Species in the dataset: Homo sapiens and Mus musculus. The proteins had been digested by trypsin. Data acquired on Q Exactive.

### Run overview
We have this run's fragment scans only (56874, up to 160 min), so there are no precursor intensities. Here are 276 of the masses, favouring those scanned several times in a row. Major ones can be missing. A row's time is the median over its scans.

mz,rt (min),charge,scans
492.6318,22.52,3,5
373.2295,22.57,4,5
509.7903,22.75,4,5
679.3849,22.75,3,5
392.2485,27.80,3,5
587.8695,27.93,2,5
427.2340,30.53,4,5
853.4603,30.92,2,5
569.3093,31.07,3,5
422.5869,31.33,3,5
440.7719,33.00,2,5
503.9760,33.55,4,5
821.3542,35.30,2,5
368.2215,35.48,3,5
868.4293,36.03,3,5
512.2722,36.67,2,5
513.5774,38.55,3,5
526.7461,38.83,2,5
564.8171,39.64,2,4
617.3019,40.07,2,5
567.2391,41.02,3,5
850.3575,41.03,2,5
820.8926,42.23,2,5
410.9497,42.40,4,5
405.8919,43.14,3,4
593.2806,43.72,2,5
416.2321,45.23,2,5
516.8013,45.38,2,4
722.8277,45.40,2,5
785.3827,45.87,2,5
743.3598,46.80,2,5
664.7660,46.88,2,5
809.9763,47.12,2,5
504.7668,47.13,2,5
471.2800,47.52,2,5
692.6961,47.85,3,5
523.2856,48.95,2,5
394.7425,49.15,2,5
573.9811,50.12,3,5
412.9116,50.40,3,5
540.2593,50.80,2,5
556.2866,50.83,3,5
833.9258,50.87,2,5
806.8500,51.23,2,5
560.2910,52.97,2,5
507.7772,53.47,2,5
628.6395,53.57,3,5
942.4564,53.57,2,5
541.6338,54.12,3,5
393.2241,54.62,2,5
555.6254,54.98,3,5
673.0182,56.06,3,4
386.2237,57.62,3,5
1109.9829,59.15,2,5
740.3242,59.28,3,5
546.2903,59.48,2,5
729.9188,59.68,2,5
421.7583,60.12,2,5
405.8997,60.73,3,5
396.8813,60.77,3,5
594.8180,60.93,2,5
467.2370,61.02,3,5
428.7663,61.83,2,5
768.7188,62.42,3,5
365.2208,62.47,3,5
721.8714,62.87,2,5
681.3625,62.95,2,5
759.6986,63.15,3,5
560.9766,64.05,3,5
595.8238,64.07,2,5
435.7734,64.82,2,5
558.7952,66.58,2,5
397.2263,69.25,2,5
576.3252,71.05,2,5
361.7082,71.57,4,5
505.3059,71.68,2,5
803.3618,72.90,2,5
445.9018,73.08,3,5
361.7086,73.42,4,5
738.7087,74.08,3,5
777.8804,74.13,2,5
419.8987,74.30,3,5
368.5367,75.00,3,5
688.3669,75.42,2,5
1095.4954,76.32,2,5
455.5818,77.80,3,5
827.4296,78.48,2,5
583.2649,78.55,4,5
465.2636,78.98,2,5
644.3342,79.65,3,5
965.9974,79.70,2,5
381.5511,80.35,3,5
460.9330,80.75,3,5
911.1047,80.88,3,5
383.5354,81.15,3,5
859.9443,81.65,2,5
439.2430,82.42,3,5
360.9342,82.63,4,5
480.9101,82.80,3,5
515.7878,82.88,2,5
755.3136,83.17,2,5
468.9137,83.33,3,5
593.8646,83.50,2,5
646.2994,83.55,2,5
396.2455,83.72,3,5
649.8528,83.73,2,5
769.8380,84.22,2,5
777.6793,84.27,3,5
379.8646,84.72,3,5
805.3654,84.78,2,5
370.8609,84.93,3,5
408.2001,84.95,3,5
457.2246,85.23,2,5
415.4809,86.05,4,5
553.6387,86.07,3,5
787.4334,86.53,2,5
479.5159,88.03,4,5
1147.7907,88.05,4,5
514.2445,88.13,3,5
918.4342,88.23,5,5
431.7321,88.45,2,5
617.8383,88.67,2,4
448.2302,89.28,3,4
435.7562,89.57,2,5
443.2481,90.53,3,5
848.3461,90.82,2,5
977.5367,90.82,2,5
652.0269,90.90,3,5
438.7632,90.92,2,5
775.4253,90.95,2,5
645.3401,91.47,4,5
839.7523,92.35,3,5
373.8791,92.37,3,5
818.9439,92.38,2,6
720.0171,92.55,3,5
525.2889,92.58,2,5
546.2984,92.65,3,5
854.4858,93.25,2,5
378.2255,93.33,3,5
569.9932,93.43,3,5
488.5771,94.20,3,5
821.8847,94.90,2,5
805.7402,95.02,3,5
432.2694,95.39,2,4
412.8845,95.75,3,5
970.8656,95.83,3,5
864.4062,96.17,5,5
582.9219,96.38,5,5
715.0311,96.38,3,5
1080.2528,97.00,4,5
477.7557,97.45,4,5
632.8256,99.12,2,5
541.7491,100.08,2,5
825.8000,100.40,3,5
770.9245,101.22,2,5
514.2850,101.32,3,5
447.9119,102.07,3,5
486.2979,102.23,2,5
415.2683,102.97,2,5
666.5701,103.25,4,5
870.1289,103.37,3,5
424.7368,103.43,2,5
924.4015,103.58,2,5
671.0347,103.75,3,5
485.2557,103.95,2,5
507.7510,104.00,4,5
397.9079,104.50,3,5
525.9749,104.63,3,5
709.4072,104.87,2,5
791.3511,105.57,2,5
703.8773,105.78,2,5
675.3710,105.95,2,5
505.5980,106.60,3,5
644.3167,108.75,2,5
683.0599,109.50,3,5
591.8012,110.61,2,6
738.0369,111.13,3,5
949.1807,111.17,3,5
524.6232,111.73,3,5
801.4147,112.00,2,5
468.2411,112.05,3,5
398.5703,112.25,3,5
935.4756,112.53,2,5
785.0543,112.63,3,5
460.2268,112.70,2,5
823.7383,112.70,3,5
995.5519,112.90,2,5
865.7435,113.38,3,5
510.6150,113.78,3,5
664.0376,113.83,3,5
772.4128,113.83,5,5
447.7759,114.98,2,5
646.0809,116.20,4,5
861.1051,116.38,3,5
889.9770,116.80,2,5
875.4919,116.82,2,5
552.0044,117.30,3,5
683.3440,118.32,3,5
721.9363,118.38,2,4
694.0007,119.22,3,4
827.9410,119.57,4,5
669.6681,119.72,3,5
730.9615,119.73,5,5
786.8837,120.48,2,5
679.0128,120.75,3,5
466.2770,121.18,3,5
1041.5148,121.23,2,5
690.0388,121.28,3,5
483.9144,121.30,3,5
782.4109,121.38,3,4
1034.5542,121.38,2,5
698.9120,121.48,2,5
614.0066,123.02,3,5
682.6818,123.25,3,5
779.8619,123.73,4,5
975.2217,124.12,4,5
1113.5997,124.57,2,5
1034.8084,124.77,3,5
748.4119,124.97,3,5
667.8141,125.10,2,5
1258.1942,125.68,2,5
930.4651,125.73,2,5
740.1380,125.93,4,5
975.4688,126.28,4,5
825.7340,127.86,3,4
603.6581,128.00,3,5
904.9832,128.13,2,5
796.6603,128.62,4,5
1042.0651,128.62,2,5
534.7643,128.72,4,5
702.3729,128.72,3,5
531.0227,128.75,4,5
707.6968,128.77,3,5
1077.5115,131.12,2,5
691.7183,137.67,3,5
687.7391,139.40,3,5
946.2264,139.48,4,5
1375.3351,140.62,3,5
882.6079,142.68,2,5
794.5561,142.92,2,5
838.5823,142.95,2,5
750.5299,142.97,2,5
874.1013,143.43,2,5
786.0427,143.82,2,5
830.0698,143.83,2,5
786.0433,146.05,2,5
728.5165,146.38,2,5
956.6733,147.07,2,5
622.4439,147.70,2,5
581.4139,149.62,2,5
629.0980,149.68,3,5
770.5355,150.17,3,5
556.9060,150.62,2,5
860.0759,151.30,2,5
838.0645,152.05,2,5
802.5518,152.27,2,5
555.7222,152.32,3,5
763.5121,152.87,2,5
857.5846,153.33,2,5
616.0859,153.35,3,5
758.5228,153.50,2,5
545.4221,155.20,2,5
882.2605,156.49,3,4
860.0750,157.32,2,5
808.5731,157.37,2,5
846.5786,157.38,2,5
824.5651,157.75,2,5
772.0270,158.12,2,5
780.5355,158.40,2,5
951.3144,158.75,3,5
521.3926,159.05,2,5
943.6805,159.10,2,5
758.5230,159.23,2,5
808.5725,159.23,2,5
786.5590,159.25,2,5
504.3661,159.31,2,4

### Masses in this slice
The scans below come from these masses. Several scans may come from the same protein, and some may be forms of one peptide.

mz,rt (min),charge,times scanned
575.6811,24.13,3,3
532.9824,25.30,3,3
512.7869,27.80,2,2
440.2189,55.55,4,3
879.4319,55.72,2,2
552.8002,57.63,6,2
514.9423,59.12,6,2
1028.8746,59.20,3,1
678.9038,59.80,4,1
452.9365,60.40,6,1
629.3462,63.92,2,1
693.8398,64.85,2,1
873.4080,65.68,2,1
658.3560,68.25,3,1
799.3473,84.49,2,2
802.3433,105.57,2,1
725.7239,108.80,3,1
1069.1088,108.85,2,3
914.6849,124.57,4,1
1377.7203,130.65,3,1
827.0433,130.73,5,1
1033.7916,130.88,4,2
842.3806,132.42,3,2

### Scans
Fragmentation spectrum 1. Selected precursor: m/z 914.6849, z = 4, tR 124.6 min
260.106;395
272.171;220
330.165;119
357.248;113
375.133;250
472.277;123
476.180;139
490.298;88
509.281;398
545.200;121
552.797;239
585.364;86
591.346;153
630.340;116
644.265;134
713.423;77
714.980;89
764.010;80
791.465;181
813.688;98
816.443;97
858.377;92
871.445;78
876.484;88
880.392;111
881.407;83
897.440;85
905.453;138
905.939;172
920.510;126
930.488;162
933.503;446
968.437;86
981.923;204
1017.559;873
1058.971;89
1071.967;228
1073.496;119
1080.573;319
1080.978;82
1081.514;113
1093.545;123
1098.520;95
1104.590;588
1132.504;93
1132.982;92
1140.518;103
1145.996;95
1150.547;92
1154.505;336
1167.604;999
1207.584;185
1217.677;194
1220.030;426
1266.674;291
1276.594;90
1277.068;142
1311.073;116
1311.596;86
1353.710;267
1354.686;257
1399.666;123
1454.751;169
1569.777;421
ID: GISEDSHLESLQDVGQSAAPTFMISPETVTGTGKK and a potassium ion in place of a proton (+37.956 Da), position not fixed by the fragments (prob. 0.40) or anything else (prob. 0.60)
Source protein: Microtubule-associated protein 4 (MAP4, P27816), if the peptide is right
What each peak is:
490.298  y5
591.346  y6
791.465  y8
920.510  y9
1017.559  y10
509.281  y10²⁺
1104.590  y11
552.797  y11²⁺
1217.677  y12
968.437  b9
981.923  b19²⁺
1080.978  b21²⁺
1154.505  b22²⁺
1220.030  b23²⁺
1150.547  b11-H2O
858.377  b16-H2O²⁺
1071.967  b21-H2O²⁺
1145.996  b22-NH3²⁺
1311.073  b25-H2O²⁺
330.165  ISE internal

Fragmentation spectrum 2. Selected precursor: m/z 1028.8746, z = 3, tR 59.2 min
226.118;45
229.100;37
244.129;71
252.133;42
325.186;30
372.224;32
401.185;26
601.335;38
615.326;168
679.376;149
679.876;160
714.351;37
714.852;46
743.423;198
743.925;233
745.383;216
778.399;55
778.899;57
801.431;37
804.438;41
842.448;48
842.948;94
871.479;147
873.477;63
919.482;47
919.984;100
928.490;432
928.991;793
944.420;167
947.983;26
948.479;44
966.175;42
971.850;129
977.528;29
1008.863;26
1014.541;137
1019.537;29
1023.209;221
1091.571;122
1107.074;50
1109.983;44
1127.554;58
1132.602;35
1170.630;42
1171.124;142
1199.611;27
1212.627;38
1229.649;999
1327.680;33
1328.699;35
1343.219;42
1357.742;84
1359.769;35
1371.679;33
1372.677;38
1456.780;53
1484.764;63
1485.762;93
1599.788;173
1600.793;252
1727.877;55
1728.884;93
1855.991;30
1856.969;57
ID: ATPMPSRPSTTPFIDKKPTSAKPSSTTPR (prob. 0.90)
Source protein: Microtubule-associated protein 4 (MAP4, P27816)
What each peak is:
745.383  y7
873.477  y8
1132.602  y11
1229.649  y12
615.326  y12²⁺
1357.742  y13
679.376  y13²⁺
743.423  y14²⁺
1456.780  y27²⁺
401.185  b4
1127.554  b11
1371.679  b13
1484.764  b14
1599.788  b15
1727.877  b16
1855.991  b17
928.490  b17²⁺
1170.630  b22²⁺
1212.627  y12-NH3
252.133  b3-H2O
919.482  b17-H2O²⁺
919.984  b17-NH3²⁺
1023.209  parent-NH3³⁺
229.100  PM internal
244.129  DK internal
372.224  DKK internal
601.335  PFIDK internal
679.876  y13²⁺ isotope
743.925  y14²⁺ isotope
928.991  b17²⁺ isotope
1372.677  b13 isotope
1485.762  b14 isotope
1600.793  b15 isotope
1728.884  b16 isotope

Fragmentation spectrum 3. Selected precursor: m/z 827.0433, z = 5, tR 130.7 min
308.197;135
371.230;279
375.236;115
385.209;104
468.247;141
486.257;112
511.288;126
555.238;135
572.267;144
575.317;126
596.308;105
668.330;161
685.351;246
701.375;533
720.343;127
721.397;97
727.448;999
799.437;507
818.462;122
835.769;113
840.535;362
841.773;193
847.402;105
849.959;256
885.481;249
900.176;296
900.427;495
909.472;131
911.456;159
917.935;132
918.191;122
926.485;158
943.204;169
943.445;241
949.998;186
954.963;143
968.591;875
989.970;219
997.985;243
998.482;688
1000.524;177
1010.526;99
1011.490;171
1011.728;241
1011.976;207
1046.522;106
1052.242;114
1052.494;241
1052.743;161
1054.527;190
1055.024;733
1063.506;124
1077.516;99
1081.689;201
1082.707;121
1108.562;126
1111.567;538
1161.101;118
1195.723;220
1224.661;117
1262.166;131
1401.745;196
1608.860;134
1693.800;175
ID: DGVLTLANNVTPAKDVPPLSETEATPVPIKDMEIAQTQK (prob. 0.90)
Source protein: Microtubule-associated protein 4 (MAP4, P27816)
What each peak is:
575.317  y5
1063.506  y9
596.308  y10²⁺
1401.745  y12
701.375  y12²⁺
799.437  y14²⁺
849.959  y15²⁺
885.481  y16²⁺
949.998  y17²⁺
1000.524  y18²⁺
1108.562  y20²⁺
1262.166  y23²⁺
841.773  y23³⁺
385.209  b4
486.257  b5
1608.860  b16
468.247  b5-H2O
308.197  PPL internal
371.230  GVLT internal
511.288  PAKDV internal
Probably co-isolated: SLEQNIQLPAALLSR/2 at m/z 826.97, with y3 375.236, b5 572.267, b6 685.351, y7 727.448, y8 840.535, y9 968.591, y11 1195.723

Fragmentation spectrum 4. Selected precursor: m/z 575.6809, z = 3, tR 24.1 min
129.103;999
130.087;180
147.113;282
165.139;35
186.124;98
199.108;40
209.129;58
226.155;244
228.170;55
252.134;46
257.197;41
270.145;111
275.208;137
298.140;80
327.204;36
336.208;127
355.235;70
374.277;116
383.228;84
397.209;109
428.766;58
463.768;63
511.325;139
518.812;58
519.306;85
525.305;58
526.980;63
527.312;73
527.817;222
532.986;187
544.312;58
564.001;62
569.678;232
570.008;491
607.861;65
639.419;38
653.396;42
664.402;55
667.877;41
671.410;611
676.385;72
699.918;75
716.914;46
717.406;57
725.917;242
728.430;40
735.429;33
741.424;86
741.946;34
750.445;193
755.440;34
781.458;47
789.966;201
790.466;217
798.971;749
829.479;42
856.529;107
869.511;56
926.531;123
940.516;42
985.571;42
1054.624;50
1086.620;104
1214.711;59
ID: KPTAIKTEGKPAEVKK (prob. 0.99)
Source protein: Microtubule-associated protein 4 (MAP4, P27816)
What each peak is:
147.113  y1
275.208  y2
374.277  y3
671.410  y6
336.208  y6²⁺
856.529  y8
428.766  y8²⁺
985.571  y9
1086.620  y10
1214.711  y11
607.861  y11²⁺
664.402  y12²⁺
699.918  y13²⁺
750.445  y14²⁺
798.971  y15²⁺
532.986  y15³⁺
226.155  b2
327.204  b3
511.325  b5
639.419  b6
869.511  b8
926.531  b9
463.768  b9²⁺
1054.624  b10
527.817  b10²⁺
676.385  b13²⁺
725.917  b14²⁺
789.966  b15²⁺
129.103  y1-H2O
130.087  y1-NH3
257.197  y2-H2O
653.396  y6-H2O
209.129  b2-NH3
518.812  b10-H2O²⁺
519.306  b10-NH3²⁺
716.914  b14-H2O²⁺
717.406  b14-NH3²⁺
781.458  b15-NH3²⁺
569.678  parent-H2O³⁺
570.008  parent-NH3³⁺
186.124  GK internal
199.108  PT internal
228.170  VK internal
252.134  PTA-H2O internal
270.145  PTA internal
298.140  PAE internal
383.228  PTAI internal
397.209  PAEV internal
525.305  PAEVK internal
790.466  b15²⁺ isotope

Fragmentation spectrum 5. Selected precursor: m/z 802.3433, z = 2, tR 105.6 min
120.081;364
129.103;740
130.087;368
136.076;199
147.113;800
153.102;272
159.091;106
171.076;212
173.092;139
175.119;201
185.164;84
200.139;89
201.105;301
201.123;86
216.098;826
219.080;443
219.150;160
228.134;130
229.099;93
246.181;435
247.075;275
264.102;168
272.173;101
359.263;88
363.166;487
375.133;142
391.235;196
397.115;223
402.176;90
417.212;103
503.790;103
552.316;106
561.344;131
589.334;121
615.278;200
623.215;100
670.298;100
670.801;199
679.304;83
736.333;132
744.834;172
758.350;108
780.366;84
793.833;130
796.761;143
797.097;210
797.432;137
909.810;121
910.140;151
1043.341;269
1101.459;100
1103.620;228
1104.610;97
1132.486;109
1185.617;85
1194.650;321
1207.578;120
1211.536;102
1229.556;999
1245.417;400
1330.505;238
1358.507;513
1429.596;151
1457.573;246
ID: DMQPSMESDMALVK plus a sodium ion in place of a proton (+21.982 Da), site not determined (prob. 0.90)
Source protein: Microtubule-associated protein 4 (MAP4, P27816)
What each peak is:
147.113  y1
246.181  y2
359.263  y3
561.344  y5
1132.486  y10
1229.556  y11
615.278  y11²⁺
679.304  y12²⁺
744.834  y13²⁺
247.075  b2
375.133  b3
1043.341  b9
1245.417  b11
1358.507  b12
1457.573  b13
129.103  y1-H2O
130.087  y1-NH3
1211.536  y11-H2O
670.298  y12-H2O²⁺
670.801  y12-NH3²⁺
219.080  a2
1330.505  a12
793.833  parent-NH3²⁺

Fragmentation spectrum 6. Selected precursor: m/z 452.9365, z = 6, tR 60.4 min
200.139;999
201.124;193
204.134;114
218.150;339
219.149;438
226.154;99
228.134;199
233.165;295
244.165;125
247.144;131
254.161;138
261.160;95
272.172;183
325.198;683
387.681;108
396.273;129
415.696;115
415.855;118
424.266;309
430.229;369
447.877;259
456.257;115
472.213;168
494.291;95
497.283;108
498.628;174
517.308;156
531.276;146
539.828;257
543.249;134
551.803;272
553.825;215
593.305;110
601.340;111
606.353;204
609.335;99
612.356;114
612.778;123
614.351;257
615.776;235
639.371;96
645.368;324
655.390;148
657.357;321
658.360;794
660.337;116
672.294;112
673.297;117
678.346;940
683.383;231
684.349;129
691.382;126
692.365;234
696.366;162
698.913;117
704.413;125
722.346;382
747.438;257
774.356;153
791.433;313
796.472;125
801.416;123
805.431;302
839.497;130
ID: RPAVASARPSILPSKDVKPKPIADAK (prob. 0.90)
Source protein: Microtubule-associated protein 4 (MAP4, P27816)
What each peak is:
218.150  y2
614.351  y6
839.497  y8
655.390  y12²⁺
698.913  y13²⁺
747.438  y14²⁺
498.628  y14³⁺
254.161  b2
325.198  b3
424.266  b4
497.283  b10²⁺
553.825  b11²⁺
200.139  y2-H2O
201.124  y2-NH3
396.273  a4
430.229  SKDV internal

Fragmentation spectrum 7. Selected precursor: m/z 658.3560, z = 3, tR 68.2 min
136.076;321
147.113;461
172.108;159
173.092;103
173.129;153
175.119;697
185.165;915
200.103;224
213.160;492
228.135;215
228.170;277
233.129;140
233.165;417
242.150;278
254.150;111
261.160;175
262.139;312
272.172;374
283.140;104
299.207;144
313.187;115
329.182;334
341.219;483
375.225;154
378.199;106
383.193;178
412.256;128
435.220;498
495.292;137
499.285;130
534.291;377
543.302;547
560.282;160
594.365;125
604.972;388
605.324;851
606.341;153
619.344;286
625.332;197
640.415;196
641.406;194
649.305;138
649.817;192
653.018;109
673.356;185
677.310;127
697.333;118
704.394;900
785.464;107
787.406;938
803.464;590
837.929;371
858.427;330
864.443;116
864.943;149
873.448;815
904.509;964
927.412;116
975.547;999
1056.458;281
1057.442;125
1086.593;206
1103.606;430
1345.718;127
ID: VKATPMPSRPSTTPFIDK (prob. 0.90)
Source protein: Microtubule-associated protein 4 (MAP4, P27816)
What each peak is:
147.113  y1
262.139  y2
375.225  y3
619.344  y5
1345.718  y12
673.356  y12²⁺
787.406  y14²⁺
837.929  y15²⁺
873.448  y16²⁺
625.332  y17³⁺
228.170  b2
299.207  b3
864.443  y16-H2O²⁺
864.943  y16-NH3²⁺
Probably co-isolated: VLQATVVAVGSGSK/2 at m/z 658.38, with b2 213.160, b3 341.219, y4 378.199, b4 412.256, y5 435.220, y6 534.291, y7 605.324, y8 704.394, y9 803.464, y10 904.509, y11 975.547, y12 1103.606

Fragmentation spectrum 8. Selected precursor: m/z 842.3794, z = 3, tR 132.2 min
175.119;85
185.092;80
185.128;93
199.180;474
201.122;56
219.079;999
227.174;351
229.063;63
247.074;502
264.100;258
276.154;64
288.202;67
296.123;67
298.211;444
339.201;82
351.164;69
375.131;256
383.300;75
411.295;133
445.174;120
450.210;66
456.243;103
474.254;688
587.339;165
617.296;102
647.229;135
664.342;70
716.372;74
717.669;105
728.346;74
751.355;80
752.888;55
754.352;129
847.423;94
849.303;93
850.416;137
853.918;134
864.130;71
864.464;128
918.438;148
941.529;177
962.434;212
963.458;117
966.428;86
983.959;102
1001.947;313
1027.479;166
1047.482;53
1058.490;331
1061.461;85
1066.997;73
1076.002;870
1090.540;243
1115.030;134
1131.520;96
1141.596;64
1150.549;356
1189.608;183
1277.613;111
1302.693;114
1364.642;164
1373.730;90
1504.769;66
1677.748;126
Relative to scan 5, the neutral mass is about 921.44 Da heavier. The peaks in common include scan 5's b2 and b3. Shifted by that mass, divided by the ion's charge: scan 5's y11²⁺ to 1076.002 (y19²⁺ here).
ID: DMQPSMESDMALVKDMELPTEK (prob. 0.99)
Source protein: Microtubule-associated protein 4 (MAP4, P27816)
What each peak is:
276.154  y2
474.254  y4
587.339  y5
847.423  y7
1090.540  y9
1189.608  y10
1302.693  y11
1373.730  y12
1504.769  y13
752.888  y13²⁺
853.918  y15²⁺
918.438  y16²⁺
983.959  y17²⁺
1027.479  y18²⁺
1076.002  y19²⁺
717.669  y19³⁺
247.074  b2
375.131  b3
456.243  y4-H2O
1066.997  y19-H2O²⁺
1131.520  y20-NH3²⁺
229.063  b2-H2O
219.079  a2
185.092  PS internal
185.128  AL internal
445.174  PSME internal
647.229  PSMESD internal

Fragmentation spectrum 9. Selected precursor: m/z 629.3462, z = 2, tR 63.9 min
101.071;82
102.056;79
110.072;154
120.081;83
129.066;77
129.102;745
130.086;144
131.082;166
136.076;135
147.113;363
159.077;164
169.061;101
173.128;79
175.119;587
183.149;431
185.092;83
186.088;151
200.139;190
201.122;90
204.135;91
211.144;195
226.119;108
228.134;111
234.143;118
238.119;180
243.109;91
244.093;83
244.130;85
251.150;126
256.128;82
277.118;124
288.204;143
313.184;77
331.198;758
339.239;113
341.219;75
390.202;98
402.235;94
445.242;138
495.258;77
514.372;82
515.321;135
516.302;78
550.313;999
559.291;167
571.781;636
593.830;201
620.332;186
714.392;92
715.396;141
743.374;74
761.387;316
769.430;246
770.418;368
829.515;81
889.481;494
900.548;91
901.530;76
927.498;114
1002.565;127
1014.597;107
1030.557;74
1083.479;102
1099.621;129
ID: ASPIKMDLAPSK (prob. 0.99)
Source protein: Microtubule-associated protein 4 (MAP4, P27816)
What each peak is:
147.113  y1
234.143  y2
331.198  y3
402.235  y4
515.321  y5
761.387  y7
889.481  y8
445.242  y8²⁺
1002.565  y9
1099.621  y10
550.313  y10²⁺
593.830  y11²⁺
159.077  b2
256.128  b3
743.374  b7
927.498  b9
129.102  y1-H2O
130.086  y1-NH3
313.184  y3-H2O
238.119  b3-H2O
131.082  a2
228.134  a3
183.149  PI-CO internal
185.092  SP internal
211.144  PI internal
339.239  PIK internal

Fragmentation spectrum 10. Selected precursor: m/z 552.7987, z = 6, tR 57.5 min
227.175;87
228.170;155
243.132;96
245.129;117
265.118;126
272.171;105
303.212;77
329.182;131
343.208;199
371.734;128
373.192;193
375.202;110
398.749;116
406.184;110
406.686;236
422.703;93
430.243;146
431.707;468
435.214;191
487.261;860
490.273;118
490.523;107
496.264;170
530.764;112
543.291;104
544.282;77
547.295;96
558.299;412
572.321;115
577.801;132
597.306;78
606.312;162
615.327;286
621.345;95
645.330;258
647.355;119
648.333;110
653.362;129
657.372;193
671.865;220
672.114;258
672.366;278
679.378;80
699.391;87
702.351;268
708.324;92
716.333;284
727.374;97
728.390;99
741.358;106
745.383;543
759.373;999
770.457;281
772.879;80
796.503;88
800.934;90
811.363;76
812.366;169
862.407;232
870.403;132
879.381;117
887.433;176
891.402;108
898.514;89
Compared with scan 2, the neutral mass is about 227.15 Da heavier. Recurring here: that scan's y7, y12²⁺ and y13²⁺.
ID: VKATPMPSRPSTTPFIDKKPTSAKPSSTTPR (prob. 0.90)
Source protein: Microtubule-associated protein 4 (MAP4, P27816)
What each peak is:
272.171  y2
648.333  y6
745.383  y7
373.192  y7²⁺
615.327  y12²⁺
679.378  y13²⁺
800.934  y15²⁺
653.362  y18³⁺
228.170  b2
543.291  y5-H2O
727.374  y7-H2O
606.312  y12-H2O²⁺

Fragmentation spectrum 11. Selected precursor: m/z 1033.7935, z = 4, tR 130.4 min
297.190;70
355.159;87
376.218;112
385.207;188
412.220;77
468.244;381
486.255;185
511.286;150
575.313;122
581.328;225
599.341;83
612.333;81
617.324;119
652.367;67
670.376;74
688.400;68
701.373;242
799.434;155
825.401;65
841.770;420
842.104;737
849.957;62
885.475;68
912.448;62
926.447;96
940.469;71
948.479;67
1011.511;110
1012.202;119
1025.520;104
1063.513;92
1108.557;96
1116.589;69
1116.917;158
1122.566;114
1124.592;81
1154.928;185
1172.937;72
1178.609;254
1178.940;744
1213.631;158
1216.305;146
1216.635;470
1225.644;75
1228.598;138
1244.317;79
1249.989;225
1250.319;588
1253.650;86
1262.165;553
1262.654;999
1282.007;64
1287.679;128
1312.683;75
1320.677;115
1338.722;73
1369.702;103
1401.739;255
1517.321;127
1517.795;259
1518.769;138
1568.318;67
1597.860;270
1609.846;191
ID: DGVLTLANN[+0.9840]VTPAKDVPPLSETEATPVPIKDMEIAQTQK (prob. 0.30) or DGVLTLAN[+0.9840]NVTPAKDVPPLSETEATPVPIKDMEIAQTQK (prob. 0.25) or DGVLTLANNVTPAKDVPPLSETEATPVPIKDMEIAQTQK selected as M+1 (prob. 0.15) or anything else (prob. 0.30)
Source protein: Microtubule-associated protein 4 (MAP4, P27816), if the peptide is right
What each peak is (top candidate):
376.218  y3
575.313  y5
688.400  y6
948.479  y8
1063.513  y9
1401.739  y12
701.373  y12²⁺
1597.860  y14
799.434  y14²⁺
849.957  y15²⁺
885.475  y16²⁺
1108.557  y20²⁺
1213.631  y22²⁺
1262.165  y23²⁺
841.770  y23³⁺
1116.917  y31³⁺
1154.928  y32³⁺
1178.609  y33³⁺
1216.305  y34³⁺
1249.989  y35³⁺
1287.679  y36³⁺
385.207  b4
486.255  b5
599.341  b6
670.376  b7
1609.846  b16
1253.650  y23-NH3²⁺
468.244  b5-H2O
581.328  b6-H2O
652.367  b7-H2O
297.190  PAK internal
412.220  PAKD internal
511.286  PAKDV internal
842.104  y23³⁺ isotope
1178.940  y33³⁺ isotope
1216.635  y34³⁺ isotope
1250.319  y35³⁺ isotope

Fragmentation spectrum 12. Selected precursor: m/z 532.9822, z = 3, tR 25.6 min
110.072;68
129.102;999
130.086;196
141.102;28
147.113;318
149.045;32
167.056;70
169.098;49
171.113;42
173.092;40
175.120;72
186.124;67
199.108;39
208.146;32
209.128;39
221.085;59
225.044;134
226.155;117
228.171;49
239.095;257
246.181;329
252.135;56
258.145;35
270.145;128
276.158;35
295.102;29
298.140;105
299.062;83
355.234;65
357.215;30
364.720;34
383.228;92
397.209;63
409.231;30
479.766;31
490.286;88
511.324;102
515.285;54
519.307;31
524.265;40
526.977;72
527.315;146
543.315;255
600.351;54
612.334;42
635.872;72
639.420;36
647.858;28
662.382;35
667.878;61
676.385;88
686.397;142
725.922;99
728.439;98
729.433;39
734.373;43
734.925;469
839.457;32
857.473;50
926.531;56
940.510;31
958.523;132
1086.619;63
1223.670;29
Relative to scan 4, the neutral mass is about 128.10 Da lighter. The peaks in common include that scan's b2, b5, b6, b9, b13²⁺, b14²⁺ and y1. Shifted by that mass, divided by the ion's charge: that scan's y3 to 246.181 (y2 here), y6 to 543.315 (y5 here), y8 to 728.439 (y7 here), y8²⁺ to 364.720 (y7²⁺ here), y9 to 857.473 (y8 here).
ID: KPTAIKTEGKPAEVK (prob. 0.99)
Source protein: Microtubule-associated protein 4 (MAP4, P27816)
What each peak is:
147.113  y1
246.181  y2
543.315  y5
728.439  y7
364.720  y7²⁺
857.473  y8
958.523  y9
479.766  y9²⁺
1086.619  y10
600.351  y11²⁺
635.872  y12²⁺
686.397  y13²⁺
734.925  y14²⁺
490.286  y14³⁺
226.155  b2
511.324  b5
639.420  b6
926.531  b9
676.385  b13²⁺
725.922  b14²⁺
129.102  y1-H2O
130.086  y1-NH3
228.171  y2-H2O
357.215  y3-H2O
839.457  y8-H2O
940.510  y9-H2O
208.146  b2-H2O
209.128  b2-NH3
519.307  b10-NH3²⁺
667.878  b13-NH3²⁺
526.977  parent-H2O³⁺
141.102  PA-CO internal
169.098  PA internal
171.113  PT-CO internal
173.092  TA internal
186.124  GK internal
199.108  PT internal
252.135  PTA-H2O internal
270.145  PTA internal
298.140  PAE internal
383.228  PTAI internal
397.209  PAEV internal

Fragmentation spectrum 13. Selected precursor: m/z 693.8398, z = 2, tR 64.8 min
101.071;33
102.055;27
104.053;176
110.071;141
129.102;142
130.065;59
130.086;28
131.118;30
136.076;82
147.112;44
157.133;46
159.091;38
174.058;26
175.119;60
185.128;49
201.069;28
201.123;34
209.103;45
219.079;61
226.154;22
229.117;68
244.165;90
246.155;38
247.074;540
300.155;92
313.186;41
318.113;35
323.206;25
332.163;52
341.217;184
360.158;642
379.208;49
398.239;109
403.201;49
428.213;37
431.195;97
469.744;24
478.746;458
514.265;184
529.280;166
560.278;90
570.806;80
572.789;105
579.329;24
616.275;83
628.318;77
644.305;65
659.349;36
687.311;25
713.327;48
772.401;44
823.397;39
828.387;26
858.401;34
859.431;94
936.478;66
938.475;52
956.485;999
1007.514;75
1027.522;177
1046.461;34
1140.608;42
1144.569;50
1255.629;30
ID: MDLAPSKDMGPPK (prob. 0.99)
Source protein: Microtubule-associated protein 4 (MAP4, P27816)
What each peak is:
147.112  y1
244.165  y2
341.217  y3
398.239  y4
529.280  y5
644.305  y6
772.401  y7
859.431  y8
956.485  y9
478.746  y9²⁺
1027.522  y10
514.265  y10²⁺
1140.608  y11
570.806  y11²⁺
1255.629  y12
628.318  y12²⁺
247.074  b2
360.158  b3
431.195  b4
858.401  b8
1046.461  b10
129.102  y1-H2O
130.086  y1-NH3
226.154  y2-H2O
323.206  y3-H2O
938.475  y9-H2O
469.744  y9-H2O²⁺
219.079  a2
332.163  a3
403.201  a4
157.133  LA-CO internal
185.128  LA internal
201.123  DL-CO internal
229.117  DL internal
300.155  DLA internal
313.186  PSK internal
428.213  PSKD internal
616.275  PSKDMG internal
104.053  imm(M)

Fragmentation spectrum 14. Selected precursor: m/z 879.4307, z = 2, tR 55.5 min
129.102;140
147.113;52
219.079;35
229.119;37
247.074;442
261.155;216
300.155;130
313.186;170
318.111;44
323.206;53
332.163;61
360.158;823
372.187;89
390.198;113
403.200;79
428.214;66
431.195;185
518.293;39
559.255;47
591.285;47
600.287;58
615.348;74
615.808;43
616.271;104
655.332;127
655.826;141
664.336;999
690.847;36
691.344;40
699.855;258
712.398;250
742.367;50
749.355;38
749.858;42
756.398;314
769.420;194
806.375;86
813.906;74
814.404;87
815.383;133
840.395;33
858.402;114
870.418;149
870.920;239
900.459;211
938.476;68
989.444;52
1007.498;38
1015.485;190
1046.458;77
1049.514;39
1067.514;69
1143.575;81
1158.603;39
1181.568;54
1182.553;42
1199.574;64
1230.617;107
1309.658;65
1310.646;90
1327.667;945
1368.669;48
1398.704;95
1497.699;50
Against scan 13, the neutral mass is about 371.18 Da heavier. Recurring here: scan 13's b2, b3, b4, b8, b10 and y1. Moved by the same mass: scan 13's y2 to 615.348 (y5 here), y3 to 712.398 (y6 here), y4 to 769.420 (y7 here), y5 to 900.459 (y8 here), y6 to 1015.485 (y9 here).
ID: MDLAPSKDMGPPKENK (prob. 0.99)
Source protein: Microtubule-associated protein 4 (MAP4, P27816)
What each peak is:
147.113  y1
261.155  y2
390.198  y3
518.293  y4
615.348  y5
712.398  y6
769.420  y7
900.459  y8
1015.485  y9
1143.575  y10
1230.617  y11
615.808  y11²⁺
1327.667  y12
664.336  y12²⁺
1398.704  y13
699.855  y13²⁺
756.398  y14²⁺
813.906  y15²⁺
247.074  b2
360.158  b3
431.195  b4
858.402  b8
989.444  b9
1046.458  b10
1368.669  b13
1497.699  b14
749.355  b14²⁺
806.375  b15²⁺
129.102  y1-H2O
372.187  y3-H2O
1309.658  y12-H2O
1310.646  y12-NH3
655.332  y12-H2O²⁺
655.826  y12-NH3²⁺
690.847  y13-H2O²⁺
691.344  y13-NH3²⁺
840.395  b8-H2O
219.079  a2
332.163  a3
403.200  a4
870.418  parent-H2O²⁺
870.920  parent-NH3²⁺
229.119  DL internal
300.155  DLA internal
313.186  PSK internal
323.206  PPK internal
428.214  PSKD internal
559.255  PSKDM internal
616.271  PSKDMG internal
749.858  b14²⁺ isotope
814.404  y15²⁺ isotope

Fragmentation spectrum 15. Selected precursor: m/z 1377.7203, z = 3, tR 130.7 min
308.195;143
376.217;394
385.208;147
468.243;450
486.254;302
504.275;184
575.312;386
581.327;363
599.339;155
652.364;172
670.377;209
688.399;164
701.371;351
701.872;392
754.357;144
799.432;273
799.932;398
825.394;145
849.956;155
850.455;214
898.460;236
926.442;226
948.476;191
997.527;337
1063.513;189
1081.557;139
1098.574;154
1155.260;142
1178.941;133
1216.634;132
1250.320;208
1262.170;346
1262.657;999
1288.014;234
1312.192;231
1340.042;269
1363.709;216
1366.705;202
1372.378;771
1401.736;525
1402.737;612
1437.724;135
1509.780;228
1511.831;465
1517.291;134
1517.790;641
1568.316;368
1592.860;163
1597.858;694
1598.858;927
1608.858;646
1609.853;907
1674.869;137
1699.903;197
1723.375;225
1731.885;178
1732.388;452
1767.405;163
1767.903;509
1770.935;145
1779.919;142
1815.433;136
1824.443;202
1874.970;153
Same neutral mass as scan 3, at another charge and at about the same time. Shared peaks include that scan's b5, b16, y5, y9, y12, y12²⁺, y14²⁺ and y15²⁺.
ID: DGVLTLANNVTPAKDVPPLSETEATPVPIKDMEIAQTQK (prob. 0.90)
Source protein: Microtubule-associated protein 4 (MAP4, P27816)
What each peak is:
376.217  y3
504.275  y4
575.312  y5
688.399  y6
948.476  y8
1063.513  y9
1401.736  y12
701.371  y12²⁺
1597.858  y14
799.432  y14²⁺
849.956  y15²⁺
1517.291  y28²⁺
385.208  b4
486.254  b5
599.339  b6
670.377  b7
898.460  b9
997.527  b10
1098.574  b11
1509.780  b15
1608.858  b16
468.243  b5-H2O
581.327  b6-H2O
652.364  b7-H2O
1081.557  b11-NH3
308.195  PPL internal
701.872  y12²⁺ isotope
799.932  y14²⁺ isotope
850.455  y15²⁺ isotope
1402.737  y12 isotope
1598.858  y14 isotope
1609.853  b16 isotope

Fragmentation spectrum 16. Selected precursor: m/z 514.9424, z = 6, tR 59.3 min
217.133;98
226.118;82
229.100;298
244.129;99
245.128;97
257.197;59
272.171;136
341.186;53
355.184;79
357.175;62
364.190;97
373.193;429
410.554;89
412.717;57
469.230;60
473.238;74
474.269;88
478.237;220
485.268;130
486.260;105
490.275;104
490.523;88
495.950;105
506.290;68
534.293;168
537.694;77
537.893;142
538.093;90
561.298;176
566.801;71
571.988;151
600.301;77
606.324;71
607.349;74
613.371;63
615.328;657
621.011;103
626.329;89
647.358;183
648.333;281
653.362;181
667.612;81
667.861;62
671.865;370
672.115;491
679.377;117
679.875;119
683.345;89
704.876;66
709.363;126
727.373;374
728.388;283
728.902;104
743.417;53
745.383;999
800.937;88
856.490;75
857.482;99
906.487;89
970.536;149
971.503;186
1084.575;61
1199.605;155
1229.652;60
Same neutral mass as scan 2, at another charge and at about the same time. The peaks in common include that scan's y7, y12, y12²⁺, y13²⁺ and y14²⁺.
ID: ATPMPSRPSTTPFIDKKPTSAKPSSTTPR (prob. 0.99)
Source protein: Microtubule-associated protein 4 (MAP4, P27816)
What each peak is:
272.171  y2
474.269  y4
561.298  y5
648.333  y6
745.383  y7
373.193  y7²⁺
566.801  y11²⁺
1229.652  y12
615.328  y12²⁺
410.554  y12³⁺
679.377  y13²⁺
743.417  y14²⁺
495.950  y14³⁺
800.937  y15²⁺
534.293  y15³⁺
857.482  y16²⁺
571.988  y16³⁺
621.011  y17³⁺
653.362  y18³⁺
486.260  y27⁶⁺
727.373  y7-H2O
364.190  y7-H2O²⁺
606.324  y12-H2O²⁺
970.536  y18-H2O²⁺
217.133  PF-CO internal
229.100  PM internal
244.129  DK internal
245.128  PF internal
257.197  KK internal
357.175  PTSA internal
473.238  PFID internal
485.268  PTSAK internal
626.329  PSRPST internal
679.875  y13²⁺ isotope

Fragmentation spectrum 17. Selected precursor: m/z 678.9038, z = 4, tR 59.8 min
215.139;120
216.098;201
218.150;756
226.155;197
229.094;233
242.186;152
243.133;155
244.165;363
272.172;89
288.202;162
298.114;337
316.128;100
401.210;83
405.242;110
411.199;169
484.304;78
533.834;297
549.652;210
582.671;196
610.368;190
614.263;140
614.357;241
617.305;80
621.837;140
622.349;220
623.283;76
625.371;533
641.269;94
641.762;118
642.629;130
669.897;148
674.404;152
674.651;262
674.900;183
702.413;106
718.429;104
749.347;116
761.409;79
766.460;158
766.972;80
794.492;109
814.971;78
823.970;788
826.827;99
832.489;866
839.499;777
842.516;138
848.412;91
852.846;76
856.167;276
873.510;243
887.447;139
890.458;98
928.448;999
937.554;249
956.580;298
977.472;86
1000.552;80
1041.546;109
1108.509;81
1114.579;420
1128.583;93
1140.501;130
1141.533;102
Same neutral mass as scan 6, in a different charge state. Shared peaks include that scan's y2, y6 and y8.
ID: RPAVASARPSILPSKDVKPKPIADAK (prob. 0.90)
Source protein: Microtubule-associated protein 4 (MAP4, P27816)
What each peak is:
218.150  y2
614.357  y6
839.499  y8
484.304  y9²⁺
533.834  y10²⁺
852.846  y25³⁺
405.242  b8²⁺
610.368  b12²⁺
702.413  b14²⁺
766.460  b15²⁺
823.970  b16²⁺
549.652  b16³⁺
873.510  b17²⁺
582.671  b17³⁺
937.554  b18²⁺
625.371  b18³⁺
832.489  b24³⁺
856.167  b25³⁺
814.971  b16-H2O²⁺
674.404  parent-H2O⁴⁺
674.651  parent-NH3⁴⁺
226.155  KP internal
674.900  parent-NH3⁴⁺ isotope

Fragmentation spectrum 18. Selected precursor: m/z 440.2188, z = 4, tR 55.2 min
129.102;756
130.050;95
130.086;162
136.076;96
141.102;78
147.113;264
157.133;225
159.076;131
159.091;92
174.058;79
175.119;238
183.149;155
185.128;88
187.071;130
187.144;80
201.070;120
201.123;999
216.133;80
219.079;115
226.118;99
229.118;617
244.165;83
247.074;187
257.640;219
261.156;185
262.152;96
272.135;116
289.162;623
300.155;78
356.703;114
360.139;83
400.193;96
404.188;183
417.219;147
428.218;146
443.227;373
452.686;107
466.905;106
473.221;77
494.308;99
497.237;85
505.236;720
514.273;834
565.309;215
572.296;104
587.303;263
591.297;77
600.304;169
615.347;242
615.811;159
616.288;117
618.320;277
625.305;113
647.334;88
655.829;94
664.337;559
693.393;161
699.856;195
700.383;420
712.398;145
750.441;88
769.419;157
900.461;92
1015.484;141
Same neutral mass as scan 14, at another charge and at about the same time. Recurring here: that scan's y5, y6, y7, y8, y9, y11²⁺, y12²⁺ and y13²⁺.
ID: MDLAPSKDMGPPKENK (prob. 0.99)
Source protein: Microtubule-associated protein 4 (MAP4, P27816)
What each peak is:
147.113  y1
261.156  y2
615.347  y5
712.398  y6
356.703  y6²⁺
769.419  y7
900.461  y8
1015.484  y9
572.296  y10²⁺
615.811  y11²⁺
664.337  y12²⁺
443.227  y12³⁺
699.856  y13²⁺
466.905  y13³⁺
247.074  b2
129.102  y1-H2O
130.086  y1-NH3
655.829  y12-NH3²⁺
219.079  a2
300.155  DLA internal

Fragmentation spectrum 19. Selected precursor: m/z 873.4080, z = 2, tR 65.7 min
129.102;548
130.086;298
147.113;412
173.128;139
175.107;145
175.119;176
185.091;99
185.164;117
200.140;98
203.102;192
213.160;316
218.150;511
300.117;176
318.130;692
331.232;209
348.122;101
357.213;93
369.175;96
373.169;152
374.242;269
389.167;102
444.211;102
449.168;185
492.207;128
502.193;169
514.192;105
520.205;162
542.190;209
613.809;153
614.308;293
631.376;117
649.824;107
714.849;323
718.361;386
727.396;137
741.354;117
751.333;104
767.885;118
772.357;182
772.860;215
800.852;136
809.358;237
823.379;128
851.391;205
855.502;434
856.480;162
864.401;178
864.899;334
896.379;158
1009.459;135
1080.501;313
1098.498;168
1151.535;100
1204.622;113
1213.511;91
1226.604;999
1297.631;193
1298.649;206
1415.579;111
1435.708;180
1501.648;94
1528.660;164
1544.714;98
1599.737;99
ID: TTDMAPSKETEMALAK, carrying a sodium ion in place of a proton (+21.982 Da) at an undetermined site (prob. 0.90)
Source protein: Microtubule-associated protein 4 (MAP4, P27816)
What each peak is:
147.113  y1
218.150  y2
331.232  y3
1226.604  y11
613.809  y11²⁺
1297.631  y12
714.849  y13²⁺
772.357  y14²⁺
203.102  b2
318.130  b3
449.168  b4
520.205  b5
1213.511  b11
1415.579  b13
1528.660  b14
129.102  y1-H2O
130.086  y1-NH3
200.140  y2-H2O
185.091  b2-H2O
300.117  b3-H2O
502.193  b5-H2O
175.107  a2
864.401  parent-H2O²⁺
864.899  parent-NH3²⁺
348.122  TDM internal
772.860  y14²⁺ isotope

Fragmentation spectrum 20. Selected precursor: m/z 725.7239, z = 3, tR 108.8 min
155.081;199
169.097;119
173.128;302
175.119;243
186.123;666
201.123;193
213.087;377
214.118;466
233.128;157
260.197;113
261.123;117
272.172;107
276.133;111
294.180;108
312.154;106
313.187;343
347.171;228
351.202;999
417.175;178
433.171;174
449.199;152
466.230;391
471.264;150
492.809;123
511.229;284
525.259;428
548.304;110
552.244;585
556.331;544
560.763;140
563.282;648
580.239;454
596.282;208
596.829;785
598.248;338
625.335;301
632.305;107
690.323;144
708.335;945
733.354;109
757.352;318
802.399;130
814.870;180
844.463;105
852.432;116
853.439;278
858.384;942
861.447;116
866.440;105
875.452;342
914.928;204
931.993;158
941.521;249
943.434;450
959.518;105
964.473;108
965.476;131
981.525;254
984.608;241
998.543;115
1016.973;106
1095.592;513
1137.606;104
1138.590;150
ID: NVVLPTETEVAPAKDVTLLK, carrying a calcium ion in place of two protons (+37.947 Da) at an undetermined site (prob. 0.40) or anything else (prob. 0.60)
Source protein: Microtubule-associated protein 4 (MAP4, P27816), if the peptide is right
What each peak is:
260.197  y2
984.608  y9
492.809  y9²⁺
875.452  y16²⁺
931.993  y17²⁺
981.525  y18²⁺
214.118  b2
313.187  b3
866.440  y16-H2O²⁺
186.123  a2

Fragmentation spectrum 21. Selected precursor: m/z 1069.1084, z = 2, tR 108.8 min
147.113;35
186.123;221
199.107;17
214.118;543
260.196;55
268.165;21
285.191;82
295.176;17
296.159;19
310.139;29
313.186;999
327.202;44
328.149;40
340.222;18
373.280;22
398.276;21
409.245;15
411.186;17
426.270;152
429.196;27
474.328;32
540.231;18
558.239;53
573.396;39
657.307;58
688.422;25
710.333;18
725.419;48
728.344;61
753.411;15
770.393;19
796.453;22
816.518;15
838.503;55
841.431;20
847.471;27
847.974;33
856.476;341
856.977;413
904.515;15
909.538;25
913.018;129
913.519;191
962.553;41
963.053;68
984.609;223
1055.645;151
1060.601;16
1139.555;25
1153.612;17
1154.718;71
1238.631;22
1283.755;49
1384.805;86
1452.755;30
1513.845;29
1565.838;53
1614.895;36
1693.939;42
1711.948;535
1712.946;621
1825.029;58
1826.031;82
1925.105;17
ID: NVVLPTETEVAPAKDVTLLK (prob. 0.99)
Source protein: Microtubule-associated protein 4 (MAP4, P27816)
What each peak is:
147.113  y1
260.196  y2
373.280  y3
474.328  y4
573.396  y5
688.422  y6
816.518  y7
984.609  y9
1055.645  y10
1154.718  y11
1283.755  y12
1384.805  y13
1513.845  y14
1614.895  y15
1711.948  y16
856.476  y16²⁺
1825.029  y17
913.018  y17²⁺
962.553  y18²⁺
214.118  b2
313.186  b3
426.270  b4
753.411  b7
1153.612  b11
1693.939  y16-H2O
847.471  y16-H2O²⁺
295.176  b3-H2O
296.159  b3-NH3
409.245  b4-NH3
186.123  a2
285.191  a3
398.276  a4
725.419  a7
1060.601  parent-NH3²⁺
199.107  PT internal
268.165  VAP internal
310.139  PTE-H2O internal
328.149  PTE internal
429.196  PTET internal
558.239  PTETE internal
657.307  PTETEV internal
847.974  y16-H2O²⁺ isotope
856.977  y16²⁺ isotope
913.519  y17²⁺ isotope
963.053  y18²⁺ isotope
1712.946  y16 isotope
1826.031  y17 isotope

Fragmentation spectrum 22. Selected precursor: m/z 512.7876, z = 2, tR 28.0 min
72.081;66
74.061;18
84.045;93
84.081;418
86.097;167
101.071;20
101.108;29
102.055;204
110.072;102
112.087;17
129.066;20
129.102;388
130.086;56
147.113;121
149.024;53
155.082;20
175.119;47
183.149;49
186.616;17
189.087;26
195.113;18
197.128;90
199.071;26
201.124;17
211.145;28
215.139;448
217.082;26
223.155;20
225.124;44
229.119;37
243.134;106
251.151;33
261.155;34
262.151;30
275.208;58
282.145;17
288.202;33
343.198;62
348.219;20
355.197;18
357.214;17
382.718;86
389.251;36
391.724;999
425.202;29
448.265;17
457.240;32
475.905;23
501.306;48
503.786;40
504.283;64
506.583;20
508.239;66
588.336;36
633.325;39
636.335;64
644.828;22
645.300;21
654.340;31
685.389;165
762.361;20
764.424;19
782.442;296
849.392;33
ID: ELPPSPEKK (prob. 0.99)
Source protein: Microtubule-associated protein 4 (MAP4, P27816)
What each peak is:
147.113  y1
275.208  y2
501.306  y4
588.336  y5
685.389  y6
343.198  y6²⁺
782.442  y7
391.724  y7²⁺
448.265  y8²⁺
243.134  b2
129.102  y1-H2O
130.086  y1-NH3
764.424  y7-H2O
382.718  y7-H2O²⁺
225.124  b2-H2O
102.055  a1
215.139  a2
503.786  parent-H2O²⁺
183.149  LP-CO internal
195.113  PP internal
211.145  LP internal
282.145  PPS internal
355.197  PEK internal
508.239  PPSPE internal
636.335  PPSPEK internal
84.045  imm(E-H2O)
84.081  imm(K-NH3)
86.097  imm(L/I)
101.108  imm(K)
Probably co-isolated: KVELSESEEDKGGK/3 at m/z 512.26, with y3 261.155, b3 357.214, y4 389.251, y6 633.325, y7 762.361, y8 849.392

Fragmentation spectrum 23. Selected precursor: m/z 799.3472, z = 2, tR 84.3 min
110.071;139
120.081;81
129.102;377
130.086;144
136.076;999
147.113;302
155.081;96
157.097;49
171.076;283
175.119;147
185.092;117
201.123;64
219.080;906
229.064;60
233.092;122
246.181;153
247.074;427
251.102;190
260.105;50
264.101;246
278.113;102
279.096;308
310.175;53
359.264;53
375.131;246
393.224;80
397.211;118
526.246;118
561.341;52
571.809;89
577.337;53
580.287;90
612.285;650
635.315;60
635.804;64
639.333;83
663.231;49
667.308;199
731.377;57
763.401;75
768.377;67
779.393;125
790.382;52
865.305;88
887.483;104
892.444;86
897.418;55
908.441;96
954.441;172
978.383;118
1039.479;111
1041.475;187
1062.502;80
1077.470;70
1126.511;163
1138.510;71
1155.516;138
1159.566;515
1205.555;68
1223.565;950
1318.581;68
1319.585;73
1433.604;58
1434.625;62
Relative to scan 5, the neutral mass is about 5.99 Da lighter. Shared peaks include that scan's b2, b3, y1, y2 and y3. Moved by the same mass, divided by the ion's charge: that scan's y10 to 1126.511, y11 to 1223.565, y11²⁺ to 612.285.
ID: DMQPSMESDM[+15.9949]ALVK (prob. 0.60) or DMQPSM[+15.9949]ESDMALVK (prob. 0.40)
Source protein: Microtubule-associated protein 4 (MAP4, P27816)
What each peak is (top candidate):
147.113  y1
246.181  y2
359.264  y3
577.337  y5
779.393  y7
908.441  y8
1039.479  y9
1126.511  y10
1223.565  y11
612.285  y11²⁺
247.074  b2
375.131  b3
129.102  y1-H2O
130.086  y1-NH3
1159.566  y11-CH4SO
1205.555  y11-H2O
580.287  y11-CH4SO²⁺
667.308  y12-H2O²⁺
229.064  b2-H2O
219.080  a2
157.097  PS-CO internal
185.092  PS internal
260.105  MQ internal

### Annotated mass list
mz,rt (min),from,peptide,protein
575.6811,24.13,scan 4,KPTAIKTEGKPAEVKK,MAP4
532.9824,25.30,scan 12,KPTAIKTEGKPAEVK,MAP4
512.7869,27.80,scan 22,ELPPSPEKK,MAP4
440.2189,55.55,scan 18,MDLAPSKDMGPPKENK,MAP4
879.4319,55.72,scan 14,MDLAPSKDMGPPKENK,MAP4
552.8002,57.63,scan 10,VKATPMPSRPSTTPFIDKKPTSAKPSSTTPR,MAP4
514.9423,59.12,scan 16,ATPMPSRPSTTPFIDKKPTSAKPSSTTPR,MAP4
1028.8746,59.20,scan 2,ATPMPSRPSTTPFIDKKPTSAKPSSTTPR,MAP4
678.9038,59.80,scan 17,RPAVASARPSILPSKDVKPKPIADAK,MAP4
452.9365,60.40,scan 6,RPAVASARPSILPSKDVKPKPIADAK,MAP4
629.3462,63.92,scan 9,ASPIKMDLAPSK,MAP4
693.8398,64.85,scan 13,MDLAPSKDMGPPK,MAP4
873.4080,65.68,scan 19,TTDMAPSKETEMALAK + a sodium ion in place of a proton (+21.982 Da) (site open),MAP4
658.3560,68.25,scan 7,VKATPMPSRPSTTPFIDK,MAP4
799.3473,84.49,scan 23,DMQPSMESDM[+15.9949]ALVK (site uncertain),MAP4
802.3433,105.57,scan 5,"DMQPSMESDMALVK, carrying a sodium ion in place of a proton (+21.982 Da) at an undetermined site",MAP4
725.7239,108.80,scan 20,NVVLPTETEVAPAKDVTLLK + a calcium ion in place of two protons (+37.947 Da) (site open) (only a guess),"MAP4, if the peptide is right"
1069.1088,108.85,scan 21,NVVLPTETEVAPAKDVTLLK,MAP4
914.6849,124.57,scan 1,"GISEDSHLESLQDVGQSAAPTFMISPETVTGTGKK and a potassium ion in place of a proton (+37.956 Da), position not fixed by the fragments (only a guess)","MAP4, if the peptide is right"
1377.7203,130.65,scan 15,DGVLTLANNVTPAKDVPPLSETEATPVPIKDMEIAQTQK,MAP4
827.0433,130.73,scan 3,DGVLTLANNVTPAKDVPPLSETEATPVPIKDMEIAQTQK,MAP4
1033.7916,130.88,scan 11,DGVLTLANN[+0.9840]VTPAKDVPPLSETEATPVPIKDMEIAQTQK (only a guess),"MAP4, if the peptide is right"
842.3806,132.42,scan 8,DMQPSMESDMALVKDMELPTEK,MAP4

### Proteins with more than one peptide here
- Scans 2, 3, 4, 5, 6, 7, 8, 9, 10, 12, 13, 14, 15, 16, 17, 18, 19, 21, 22 and 23: 15 peptides of Microtubule-associated protein 4 (MAP4, P27816). These scans cover residues 247-262, 291-312, 333-352, 357-377, 561-599, 692-700, 755-780, 833-848 and 889-919 of its 1152 residues. Scans 1, 11 and 20 may belong here too.